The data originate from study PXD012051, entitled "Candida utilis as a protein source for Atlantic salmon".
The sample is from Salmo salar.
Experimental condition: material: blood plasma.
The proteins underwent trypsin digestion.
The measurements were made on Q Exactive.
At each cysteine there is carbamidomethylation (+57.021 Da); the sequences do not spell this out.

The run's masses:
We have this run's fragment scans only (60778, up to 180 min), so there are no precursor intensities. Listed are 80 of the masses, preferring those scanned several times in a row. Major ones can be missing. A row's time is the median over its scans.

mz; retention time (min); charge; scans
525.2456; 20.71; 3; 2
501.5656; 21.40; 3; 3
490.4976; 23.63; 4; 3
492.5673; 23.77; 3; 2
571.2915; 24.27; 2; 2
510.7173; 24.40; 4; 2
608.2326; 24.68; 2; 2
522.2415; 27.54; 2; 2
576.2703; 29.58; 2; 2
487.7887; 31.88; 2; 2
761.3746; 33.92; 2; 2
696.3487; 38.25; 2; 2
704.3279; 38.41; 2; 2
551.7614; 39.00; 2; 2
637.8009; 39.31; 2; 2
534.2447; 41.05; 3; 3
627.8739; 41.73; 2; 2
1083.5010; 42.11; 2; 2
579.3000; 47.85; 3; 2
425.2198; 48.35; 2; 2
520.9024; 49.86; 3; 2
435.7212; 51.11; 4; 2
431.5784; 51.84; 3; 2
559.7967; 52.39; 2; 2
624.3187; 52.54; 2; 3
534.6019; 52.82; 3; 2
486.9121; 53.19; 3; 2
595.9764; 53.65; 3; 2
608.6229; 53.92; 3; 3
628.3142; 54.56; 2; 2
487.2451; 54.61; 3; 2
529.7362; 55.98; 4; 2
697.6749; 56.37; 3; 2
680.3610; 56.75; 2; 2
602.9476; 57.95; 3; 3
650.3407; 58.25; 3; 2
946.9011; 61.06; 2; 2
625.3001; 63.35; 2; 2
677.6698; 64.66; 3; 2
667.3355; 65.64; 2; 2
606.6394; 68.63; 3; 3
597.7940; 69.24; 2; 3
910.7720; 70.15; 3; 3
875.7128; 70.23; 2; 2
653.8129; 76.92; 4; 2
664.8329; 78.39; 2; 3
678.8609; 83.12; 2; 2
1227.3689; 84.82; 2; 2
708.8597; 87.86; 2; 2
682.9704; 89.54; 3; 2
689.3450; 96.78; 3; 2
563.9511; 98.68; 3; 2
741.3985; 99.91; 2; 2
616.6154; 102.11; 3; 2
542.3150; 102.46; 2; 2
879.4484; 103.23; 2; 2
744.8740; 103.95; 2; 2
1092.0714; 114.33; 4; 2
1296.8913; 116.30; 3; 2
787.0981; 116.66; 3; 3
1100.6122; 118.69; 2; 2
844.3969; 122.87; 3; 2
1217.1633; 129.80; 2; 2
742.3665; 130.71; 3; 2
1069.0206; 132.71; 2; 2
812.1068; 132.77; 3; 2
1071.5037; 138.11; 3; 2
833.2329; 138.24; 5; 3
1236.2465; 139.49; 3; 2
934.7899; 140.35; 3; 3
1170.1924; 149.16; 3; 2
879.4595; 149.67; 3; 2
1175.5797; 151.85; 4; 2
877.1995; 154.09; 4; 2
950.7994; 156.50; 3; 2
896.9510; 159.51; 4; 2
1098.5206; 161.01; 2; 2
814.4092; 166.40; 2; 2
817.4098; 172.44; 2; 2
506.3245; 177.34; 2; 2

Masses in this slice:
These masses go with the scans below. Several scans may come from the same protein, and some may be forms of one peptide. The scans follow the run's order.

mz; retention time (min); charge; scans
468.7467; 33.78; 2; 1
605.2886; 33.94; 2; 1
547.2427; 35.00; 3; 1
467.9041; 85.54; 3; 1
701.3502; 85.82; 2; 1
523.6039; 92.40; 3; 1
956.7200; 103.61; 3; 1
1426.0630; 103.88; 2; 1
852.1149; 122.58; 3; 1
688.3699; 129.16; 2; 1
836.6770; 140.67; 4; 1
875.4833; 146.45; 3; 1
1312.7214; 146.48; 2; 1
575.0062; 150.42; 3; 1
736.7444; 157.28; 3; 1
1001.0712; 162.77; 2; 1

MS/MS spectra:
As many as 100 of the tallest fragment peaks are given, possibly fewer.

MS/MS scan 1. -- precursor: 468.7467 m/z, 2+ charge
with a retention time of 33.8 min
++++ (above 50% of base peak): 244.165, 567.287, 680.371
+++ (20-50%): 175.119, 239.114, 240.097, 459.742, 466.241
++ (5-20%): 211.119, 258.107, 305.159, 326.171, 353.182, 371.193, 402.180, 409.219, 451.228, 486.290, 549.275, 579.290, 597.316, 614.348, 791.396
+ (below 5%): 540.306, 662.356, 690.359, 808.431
Annotated peaks:
175.12  y1
239.11  b2-H2O
240.10  b2-NH3
305.16  y2-NH3
353.18  b3-NH3
409.22  y3
459.74  parent-H2O^2+
466.24  y4
549.28  y5-H2O
567.29  y5
662.36  y6-H2O
680.37  y6
808.43  y7
Rank 1: QQITGSFR (near certain)
Source protein: Venom factor isoform X1 (LOC106592053, A0ABM3DZ83)

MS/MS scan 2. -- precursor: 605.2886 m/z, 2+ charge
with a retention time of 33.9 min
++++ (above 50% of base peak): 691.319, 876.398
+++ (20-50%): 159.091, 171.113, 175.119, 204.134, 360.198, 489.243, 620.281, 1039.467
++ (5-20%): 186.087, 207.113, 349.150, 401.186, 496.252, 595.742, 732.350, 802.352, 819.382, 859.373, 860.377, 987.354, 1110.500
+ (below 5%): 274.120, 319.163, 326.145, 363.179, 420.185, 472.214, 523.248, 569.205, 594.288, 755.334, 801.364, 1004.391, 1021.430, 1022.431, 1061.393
Annotated peaks:
171.11  b2
175.12  y1
186.09  internal GQ
349.15  internal YGQ
360.20  y3
401.19  y7-H2O^2+
420.19  internal AYGQ
472.21  y4-NH3
489.24  y4
620.28  y5
691.32  y6
801.36  y7-H2O
802.35  y7-NH3
819.38  y7
859.37  y8-NH3
860.38  y8-NH3 isotope
876.40  y8
1022.43  y9-NH3
1039.47  y9
1110.50  y10
Rank 1: VAYGQAMEGQR (near certain)
Source protein: Venom factor isoform X1 (LOC106592053, A0ABM3DZ83)

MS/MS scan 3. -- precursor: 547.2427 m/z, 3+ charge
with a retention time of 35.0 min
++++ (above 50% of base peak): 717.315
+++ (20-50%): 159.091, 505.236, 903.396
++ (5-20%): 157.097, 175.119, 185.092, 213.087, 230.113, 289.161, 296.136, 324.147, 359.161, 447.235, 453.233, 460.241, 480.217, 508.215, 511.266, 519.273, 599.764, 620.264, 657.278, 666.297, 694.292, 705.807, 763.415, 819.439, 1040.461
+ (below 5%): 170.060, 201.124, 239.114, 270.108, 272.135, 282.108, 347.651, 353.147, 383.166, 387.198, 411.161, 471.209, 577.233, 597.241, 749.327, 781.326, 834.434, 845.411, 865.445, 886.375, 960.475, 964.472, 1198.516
Annotated peaks:
157.10  internal SP-CO
159.09  imm. W
175.12  y1
185.09  internal SP
213.09  internal PD
230.11  b3
239.11  internal TH
270.11  internal PDG
272.14  y2-NH3
289.16  y2
296.14  internal GTH
324.15  internal HW
359.16  y6^2+
411.16  internal DGTH
505.24  y4
508.22  internal PDGTH
599.76  y10^2+
620.26  y5
657.28  y11^2+
694.29  internal PDGTHW
705.81  y12^2+
717.32  y6
749.33  y13^2+
886.38  y7-NH3
903.40  y7
1040.46  y8
1198.52  y10
Rank 1: AASPDGTHWPDSENR (near certain)
Source protein: Venom factor isoform X1 (LOC106592053, A0ABM3DZ83)

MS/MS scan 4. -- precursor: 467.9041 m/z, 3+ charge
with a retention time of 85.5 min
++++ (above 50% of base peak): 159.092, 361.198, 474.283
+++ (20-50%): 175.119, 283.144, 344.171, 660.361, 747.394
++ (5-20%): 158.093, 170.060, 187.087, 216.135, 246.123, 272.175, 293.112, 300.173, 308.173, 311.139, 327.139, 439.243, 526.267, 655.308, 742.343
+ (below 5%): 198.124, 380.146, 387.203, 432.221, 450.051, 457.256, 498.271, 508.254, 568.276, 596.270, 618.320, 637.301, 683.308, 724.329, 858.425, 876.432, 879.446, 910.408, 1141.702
Annotated peaks:
158.09  y1-NH3
159.09  imm. W
175.12  y1
198.12  b2-H2O
216.14  b2
272.18  internal WL-CO
283.14  internal FY-CO
293.11  internal YE
300.17  internal WL
311.14  internal FY
344.17  y2-NH3
361.20  y2
380.15  internal YES
387.20  internal SWL
457.26  y3-NH3
474.28  y3
498.27  a4
508.25  b4-H2O
526.27  b4
568.28  internal KFYE
637.30  b5-H2O
655.31  b5
660.36  y4
724.33  b6-H2O
742.34  b6
747.39  y5
858.43  y6-H2O
876.43  y6
910.41  b7-H2O
Rank 1: SKFYESWLWR (near certain)
Source protein: Venom factor isoform X1 (LOC106592053, A0ABM3DZ83)

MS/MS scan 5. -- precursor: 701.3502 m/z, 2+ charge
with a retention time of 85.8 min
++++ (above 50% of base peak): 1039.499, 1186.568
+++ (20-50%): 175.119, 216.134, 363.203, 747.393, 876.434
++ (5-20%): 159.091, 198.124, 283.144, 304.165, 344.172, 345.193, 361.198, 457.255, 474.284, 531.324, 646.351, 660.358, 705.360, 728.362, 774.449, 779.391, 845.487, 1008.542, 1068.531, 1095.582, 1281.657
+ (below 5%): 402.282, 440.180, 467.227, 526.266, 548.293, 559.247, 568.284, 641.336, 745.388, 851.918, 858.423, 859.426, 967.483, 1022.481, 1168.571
Same neutral mass as scan 4, at another charge and at about the same time. Recurring here: scan 4's b2, b4, y1, y2, y3, y4, y5 and y6.
Annotated peaks:
159.09  imm. W
175.12  y1
198.12  b2-H2O
216.13  b2
344.17  y2-NH3
345.19  b3-H2O
361.20  y2
363.20  b3
440.18  internal FYE
457.26  y3-NH3
474.28  y3
526.27  b4
660.36  y4
747.39  y5
858.42  y6-H2O
859.43  y6-H2O isotope
876.43  y6
1022.48  y7-NH3
1039.50  y7
1186.57  y8
Rank 1: SKFYESWLWR (near certain)
Source protein: Venom factor isoform X1 (LOC106592053, A0ABM3DZ83)

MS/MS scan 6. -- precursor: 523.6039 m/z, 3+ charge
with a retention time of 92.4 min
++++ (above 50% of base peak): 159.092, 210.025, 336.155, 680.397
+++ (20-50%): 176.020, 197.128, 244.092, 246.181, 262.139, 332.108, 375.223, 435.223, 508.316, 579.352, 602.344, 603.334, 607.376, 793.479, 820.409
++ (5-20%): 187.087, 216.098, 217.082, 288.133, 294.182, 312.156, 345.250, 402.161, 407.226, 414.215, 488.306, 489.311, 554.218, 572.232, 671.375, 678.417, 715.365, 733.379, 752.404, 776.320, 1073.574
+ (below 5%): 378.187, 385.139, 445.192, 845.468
Annotated peaks:
159.09  imm. W
216.10  a2
244.09  b2
246.18  y2
336.16  internal TAY
345.25  y3
385.14  b4-NH3
402.16  b4
435.22  internal TAYV
508.32  y4
572.23  b6-H2O
579.35  y5
680.40  y6
776.32  b7
793.48  y7
Rank 1: NEGTSTWITAYVVK (near certain)
Source protein: Venom factor isoform X1 (LOC106592053, A0ABM3DZ83)

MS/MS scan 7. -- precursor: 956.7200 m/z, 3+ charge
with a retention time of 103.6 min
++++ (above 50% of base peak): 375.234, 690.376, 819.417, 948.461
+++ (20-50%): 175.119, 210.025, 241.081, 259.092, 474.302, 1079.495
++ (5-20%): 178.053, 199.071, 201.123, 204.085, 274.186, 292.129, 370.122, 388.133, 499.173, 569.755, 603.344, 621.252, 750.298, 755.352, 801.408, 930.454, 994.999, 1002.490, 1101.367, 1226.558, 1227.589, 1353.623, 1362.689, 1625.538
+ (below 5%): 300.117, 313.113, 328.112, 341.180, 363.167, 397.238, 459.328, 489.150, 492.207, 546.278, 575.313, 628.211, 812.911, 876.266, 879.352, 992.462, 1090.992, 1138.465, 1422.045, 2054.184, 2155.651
Annotated peaks:
175.12  y1
201.12  internal VT
241.08  internal EE-H2O
259.09  internal EE
274.19  y2
292.13  b3
363.17  b4
370.12  internal EEE-H2O
375.23  y3
388.13  internal EEE
474.30  y4
492.21  b5
603.34  y5
621.25  b6
690.38  y6
750.30  b7
801.41  y7-H2O
819.42  y7
930.45  y8-H2O
948.46  y8
1625.54  b14
Rank 1: GSFAEEEEEEEEDDFM[+15.9949]EESEVTVR isolated at M+1 (very likely)
Source protein: Venom factor isoform X1 (LOC106592053, A0ABM3DZ83)

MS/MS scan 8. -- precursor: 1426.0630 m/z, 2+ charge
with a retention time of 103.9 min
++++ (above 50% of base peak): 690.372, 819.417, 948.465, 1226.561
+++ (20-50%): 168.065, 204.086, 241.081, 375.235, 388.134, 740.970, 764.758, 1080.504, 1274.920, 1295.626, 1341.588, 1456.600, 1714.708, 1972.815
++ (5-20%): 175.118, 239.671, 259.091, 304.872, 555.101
Annotated peaks:
175.12  y1
241.08  internal EE-H2O
259.09  internal EE
375.24  y3
388.13  internal EEE
690.37  y6
819.42  y7
948.47  y8
1226.56  y10
1341.59  y11
1456.60  y12
1714.71  y14
1972.82  y16
Rank 1: GSFAEEEEEEEEDDFMEESEVTVR (very likely)
Source protein: Venom factor isoform X1 (LOC106592053, A0ABM3DZ83)

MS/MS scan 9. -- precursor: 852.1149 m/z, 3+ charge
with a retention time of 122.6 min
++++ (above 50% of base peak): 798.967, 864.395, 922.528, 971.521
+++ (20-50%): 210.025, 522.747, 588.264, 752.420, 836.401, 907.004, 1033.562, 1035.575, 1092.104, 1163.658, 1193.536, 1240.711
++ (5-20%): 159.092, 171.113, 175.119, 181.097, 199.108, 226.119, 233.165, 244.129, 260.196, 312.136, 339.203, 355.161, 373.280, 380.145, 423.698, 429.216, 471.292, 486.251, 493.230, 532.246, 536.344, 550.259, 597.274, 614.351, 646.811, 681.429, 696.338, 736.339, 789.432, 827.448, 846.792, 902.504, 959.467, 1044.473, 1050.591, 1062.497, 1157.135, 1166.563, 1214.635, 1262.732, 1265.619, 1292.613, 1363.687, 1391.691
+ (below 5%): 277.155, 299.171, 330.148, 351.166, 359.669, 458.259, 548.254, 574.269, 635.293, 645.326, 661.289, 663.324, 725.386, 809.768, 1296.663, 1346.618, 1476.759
Annotated peaks:
171.11  internal GL
181.10  internal PT-H2O
199.11  internal PT
226.12  internal QP
260.20  y2
277.16  internal YL
299.17  internal LQG
312.14  internal PTM-H2O
330.15  internal PTM
359.67  b8-H2O^2+
373.28  y3
380.15  internal SEY
423.70  b9-H2O^2+
429.22  internal PTMV
493.23  internal LSEY
522.75  b11-H2O^2+
536.34  y4
548.25  b6
588.26  b12-H2O^2+
597.27  b12^2+
635.29  b7
646.81  b13^2+
696.34  b14^2+
736.34  b8
752.42  y6
836.40  b17-H2O^2+
864.40  b9
922.53  y8
1033.56  y9-NH3
1044.47  b11-H2O
1050.59  y9
1062.50  b11
1163.66  y10
1193.54  b12
1262.73  y11
1292.61  b13
1363.69  a14
1391.69  b14
Rank 1: RGGGYGSTQPTMVVLQGLSEYLIK (near certain)
Source protein: Venom factor isoform X1 (LOC106592053, A0ABM3DZ83)

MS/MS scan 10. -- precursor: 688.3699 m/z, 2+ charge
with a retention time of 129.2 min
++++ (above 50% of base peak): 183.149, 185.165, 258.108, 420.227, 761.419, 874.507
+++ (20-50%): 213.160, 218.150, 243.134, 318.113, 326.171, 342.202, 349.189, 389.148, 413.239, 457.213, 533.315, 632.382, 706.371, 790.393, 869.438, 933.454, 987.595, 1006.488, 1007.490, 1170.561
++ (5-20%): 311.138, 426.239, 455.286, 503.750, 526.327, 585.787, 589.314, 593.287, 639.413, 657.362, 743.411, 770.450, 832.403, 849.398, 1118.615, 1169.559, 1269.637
Annotated peaks:
185.17  internal VL-CO
213.16  internal VL
218.15  y2
243.13  internal LE
258.11  b3
318.11  internal GEM
342.20  internal LEV
349.19  y3
389.15  b4
413.24  internal EVLA
420.23  y4
455.29  internal LLEV
533.32  y5
632.38  y6
743.41  y7-H2O
761.42  y7
874.51  y8
987.60  y9
1118.62  y10
Rank 1: AGEMLLEVLAMAK (near certain)
Source protein: Venom factor isoform X1 (LOC106592053, A0ABM3DZ83)

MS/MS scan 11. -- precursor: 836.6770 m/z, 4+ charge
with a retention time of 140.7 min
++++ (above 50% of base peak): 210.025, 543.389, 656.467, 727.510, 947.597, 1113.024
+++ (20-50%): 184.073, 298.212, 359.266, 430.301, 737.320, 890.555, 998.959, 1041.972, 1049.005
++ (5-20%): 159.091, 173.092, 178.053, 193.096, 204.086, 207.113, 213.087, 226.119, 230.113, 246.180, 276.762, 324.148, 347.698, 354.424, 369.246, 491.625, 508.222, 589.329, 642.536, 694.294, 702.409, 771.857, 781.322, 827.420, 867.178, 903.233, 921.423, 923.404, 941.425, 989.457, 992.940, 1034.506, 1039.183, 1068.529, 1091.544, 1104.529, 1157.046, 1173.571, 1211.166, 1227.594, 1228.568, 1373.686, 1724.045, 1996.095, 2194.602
Annotated peaks:
159.09  imm. W
173.09  internal AT
213.09  internal PD
230.11  b3
246.18  y2
298.21  internal ALL
324.15  internal HW
359.27  y3
430.30  y4
543.39  y5
656.47  y6
694.29  internal PDGTHW
727.51  y7
737.32  b8
890.56  y8
923.40  b9
941.43  b17^2+
947.60  y9
1091.54  y30^3+
1113.02  b20^2+
1211.17  y22^2+
1227.59  b23^2+
Rank 1: AASPDGTHWPDSENRLFTLEATGYALLALVK (very likely)
Source protein: Venom factor isoform X1 (LOC106592053, A0ABM3DZ83)

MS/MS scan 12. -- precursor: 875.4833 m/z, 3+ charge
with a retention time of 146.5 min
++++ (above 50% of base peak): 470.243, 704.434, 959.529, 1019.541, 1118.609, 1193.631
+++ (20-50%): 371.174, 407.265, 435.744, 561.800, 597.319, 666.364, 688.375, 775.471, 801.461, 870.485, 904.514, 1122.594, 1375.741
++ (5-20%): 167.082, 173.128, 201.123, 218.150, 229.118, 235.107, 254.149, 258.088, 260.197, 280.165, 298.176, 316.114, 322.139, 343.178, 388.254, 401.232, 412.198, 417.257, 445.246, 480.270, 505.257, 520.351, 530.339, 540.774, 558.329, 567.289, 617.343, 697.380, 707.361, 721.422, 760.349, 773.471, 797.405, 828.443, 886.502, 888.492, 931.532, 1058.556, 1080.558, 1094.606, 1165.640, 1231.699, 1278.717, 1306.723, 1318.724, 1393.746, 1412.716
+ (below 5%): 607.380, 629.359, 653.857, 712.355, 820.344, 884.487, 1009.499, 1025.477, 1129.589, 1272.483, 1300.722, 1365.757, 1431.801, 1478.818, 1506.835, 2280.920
Annotated peaks:
173.13  internal SL-CO
201.12  internal SL
235.11  internal AY
260.20  y2
280.17  internal PSL-H2O
298.18  internal PSL
316.11  internal DEA
322.14  internal SAY
401.23  b7^2+
407.27  y3
435.74  b8-H2O^2+
445.25  internal PSLF
480.27  b9^2+
520.35  y4
558.33  internal PSLFL
561.80  b10^2+
597.32  b11^2+
607.38  y5
617.34  b5
653.86  b12^2+
688.38  b6
697.38  b13^2+
704.43  y6
773.47  a7
775.47  y7
801.46  b7
870.49  b8-H2O
886.50  y8-H2O
888.49  b8
904.51  y8
931.53  a9
959.53  b9
1019.54  y9
1094.61  a10
1118.61  y10
1122.59  b10
1165.64  a11
1193.63  b11
1231.70  y11
1278.72  a12
1300.72  y12-H2O
1306.72  b12
1318.72  y12
1365.76  a13
1375.74  b13-H2O
1393.75  b13
1431.80  y13
1506.84  b14
Rank 1: RPYSLAISAYALSLVDEAPSLFLK (near certain)
Source protein: Venom factor isoform X1 (LOC106592053, A0ABM3DZ83)

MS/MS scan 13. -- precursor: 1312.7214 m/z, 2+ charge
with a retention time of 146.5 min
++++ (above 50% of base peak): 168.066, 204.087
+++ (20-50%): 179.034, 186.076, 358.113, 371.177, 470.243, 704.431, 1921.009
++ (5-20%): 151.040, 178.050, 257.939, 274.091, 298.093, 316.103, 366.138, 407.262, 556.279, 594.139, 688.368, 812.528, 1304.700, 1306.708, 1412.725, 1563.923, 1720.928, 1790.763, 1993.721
The same neutral mass as scan 12, in a different charge state and at about the same time. Shared peaks include scan 12's b6, b12, y3 and y6.
Annotated peaks:
407.26  y3
688.37  b6
704.43  y6
1306.71  b12
1720.93  b16
1921.01  b18
Rank 1: RPYSLAISAYALSLVDEAPSLFLK (toss-up)
Source protein: Venom factor isoform X1 (LOC106592053, A0ABM3DZ83), if the peptide is right

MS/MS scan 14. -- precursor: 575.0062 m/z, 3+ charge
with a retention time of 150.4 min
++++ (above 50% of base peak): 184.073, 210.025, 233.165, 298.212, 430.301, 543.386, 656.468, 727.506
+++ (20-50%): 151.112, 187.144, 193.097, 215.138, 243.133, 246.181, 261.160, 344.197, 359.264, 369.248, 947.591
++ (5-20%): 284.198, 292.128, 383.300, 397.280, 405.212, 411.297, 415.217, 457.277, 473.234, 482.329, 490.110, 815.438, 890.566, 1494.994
Against scan 11, the neutral mass is about 1620.68 Da lighter. Shared peaks include that scan's y2, y3, y4, y5, y6, y7, y8 and y9.
Annotated peaks:
187.14  internal TL-CO
215.14  internal TL
233.17  a2
243.13  internal LE
246.18  y2
261.16  b2
284.20  internal ALV
292.13  internal GYA
298.21  internal ALL
344.20  b3-H2O
359.26  y3
369.25  internal ALLA
397.28  internal LALV
405.21  internal GYAL
411.30  internal LLAL
415.22  internal TLEA
430.30  y4
457.28  b4-H2O
543.39  y5
656.47  y6
727.51  y7
890.57  y8
947.59  y9
Rank 1: LFTLEATGYALLALVK (near certain)
Source protein: Venom factor isoform X1 (LOC106592053, A0ABM3DZ83)

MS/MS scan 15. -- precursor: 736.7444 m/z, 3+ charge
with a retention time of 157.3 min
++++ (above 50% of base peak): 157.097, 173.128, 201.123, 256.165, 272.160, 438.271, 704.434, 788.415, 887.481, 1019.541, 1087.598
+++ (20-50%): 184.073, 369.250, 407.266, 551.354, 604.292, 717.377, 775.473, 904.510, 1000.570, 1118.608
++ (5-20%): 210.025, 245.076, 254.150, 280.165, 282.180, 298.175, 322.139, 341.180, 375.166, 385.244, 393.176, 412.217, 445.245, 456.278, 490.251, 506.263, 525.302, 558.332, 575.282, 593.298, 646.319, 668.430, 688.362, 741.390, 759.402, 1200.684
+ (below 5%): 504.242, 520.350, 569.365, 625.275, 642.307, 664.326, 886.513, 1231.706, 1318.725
Compared with scan 12, this peptide measures about 416.22 Da lighter. Shared peaks include scan 12's y3, y4, y6, y7, y8, y9, y10 and y12. Moved by the same mass: scan 12's b5 to 201.12 (b2 here), b6 to 272.16 (b3 here), b7 to 385.24 (b4 here).
Annotated peaks:
173.13  a2
201.12  b2
245.08  internal DE
254.15  b3-H2O
272.16  b3
280.17  internal PSL-H2O
298.18  internal PSL
322.14  internal SAY
385.24  b4
393.18  internal SAYA
407.27  y3
445.25  internal PSLF
520.35  y4
525.30  b6-H2O
558.33  internal PSLFL
688.36  b7-H2O
704.43  y6
759.40  b8-H2O
775.47  y7
887.48  y8-NH3
904.51  y8
1019.54  y9
1118.61  y10
1318.73  y12
Rank 1: SLAISAYALSLVDEAPSLFLK (near certain)
Source protein: Venom factor isoform X1 (LOC106592053, A0ABM3DZ83)

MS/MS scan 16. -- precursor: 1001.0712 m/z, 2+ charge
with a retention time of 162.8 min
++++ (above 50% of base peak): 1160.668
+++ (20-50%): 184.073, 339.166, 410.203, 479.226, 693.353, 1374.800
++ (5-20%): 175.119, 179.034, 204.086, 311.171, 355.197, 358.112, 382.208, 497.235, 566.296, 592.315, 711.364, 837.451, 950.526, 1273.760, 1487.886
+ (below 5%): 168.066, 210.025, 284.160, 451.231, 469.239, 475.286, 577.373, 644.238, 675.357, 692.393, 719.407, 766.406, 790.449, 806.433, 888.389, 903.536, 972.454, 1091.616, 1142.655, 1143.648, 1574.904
Annotated peaks:
175.12  y1
339.17  b3-NH3
410.20  b4-NH3
497.24  b5-NH3
566.30  y4
711.36  b7-NH3
766.41  y6
837.45  y7
950.53  y8
1142.66  y10-H2O
1143.65  y10-NH3
1160.67  y10
1273.76  y11
1374.80  y12
1487.89  y13
1574.90  y14
Rank 1: QNLASITLPLIATVYLDR (near certain)
Source protein: Venom factor isoform X1 (LOC106592053, A0ABM3DZ83)

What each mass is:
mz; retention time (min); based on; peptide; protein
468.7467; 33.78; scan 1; QQITGSFR; Venom factor isoform X1 (A0ABM3DZ83)
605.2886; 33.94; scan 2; VAYGQAMEGQR; Venom factor isoform X1 (A0ABM3DZ83)
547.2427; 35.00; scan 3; AASPDGTHWPDSENR; Venom factor isoform X1 (A0ABM3DZ83)
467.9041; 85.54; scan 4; SKFYESWLWR; Venom factor isoform X1 (A0ABM3DZ83)
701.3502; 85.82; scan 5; SKFYESWLWR; Venom factor isoform X1 (A0ABM3DZ83)
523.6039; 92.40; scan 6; NEGTSTWITAYVVK; Venom factor isoform X1 (A0ABM3DZ83)
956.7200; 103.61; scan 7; GSFAEEEEEEEEDDFM[+15.9949]EESEVTVR isolated at M+1; Venom factor isoform X1 (A0ABM3DZ83)
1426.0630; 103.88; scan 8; GSFAEEEEEEEEDDFMEESEVTVR; Venom factor isoform X1 (A0ABM3DZ83)
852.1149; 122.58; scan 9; RGGGYGSTQPTMVVLQGLSEYLIK; Venom factor isoform X1 (A0ABM3DZ83)
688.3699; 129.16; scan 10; AGEMLLEVLAMAK; Venom factor isoform X1 (A0ABM3DZ83)
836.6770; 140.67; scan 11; AASPDGTHWPDSENRLFTLEATGYALLALVK; Venom factor isoform X1 (A0ABM3DZ83)
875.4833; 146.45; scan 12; RPYSLAISAYALSLVDEAPSLFLK; Venom factor isoform X1 (A0ABM3DZ83)
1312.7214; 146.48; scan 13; RPYSLAISAYALSLVDEAPSLFLK (uncertain); Venom factor isoform X1 (A0ABM3DZ83), if the peptide is right
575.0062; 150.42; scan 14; LFTLEATGYALLALVK; Venom factor isoform X1 (A0ABM3DZ83)
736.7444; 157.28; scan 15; SLAISAYALSLVDEAPSLFLK; Venom factor isoform X1 (A0ABM3DZ83)
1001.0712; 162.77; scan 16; QNLASITLPLIATVYLDR; Venom factor isoform X1 (A0ABM3DZ83)

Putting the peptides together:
- Scans 1, 2, 3, 4, 5, 6, 7, 8, 9, 10, 11, 12, 14, 15 and 16: 13 peptides of Venom factor isoform X1 (LOC106592053, A0ABM3DZ83). These scans cover residues 831-875, 1007-1019, 1115-1132, 1173-1186, 1214-1221, 1290-1313, 1319-1349 and 1369-1392 of its 1774 residues. Scan 13 may belong here too.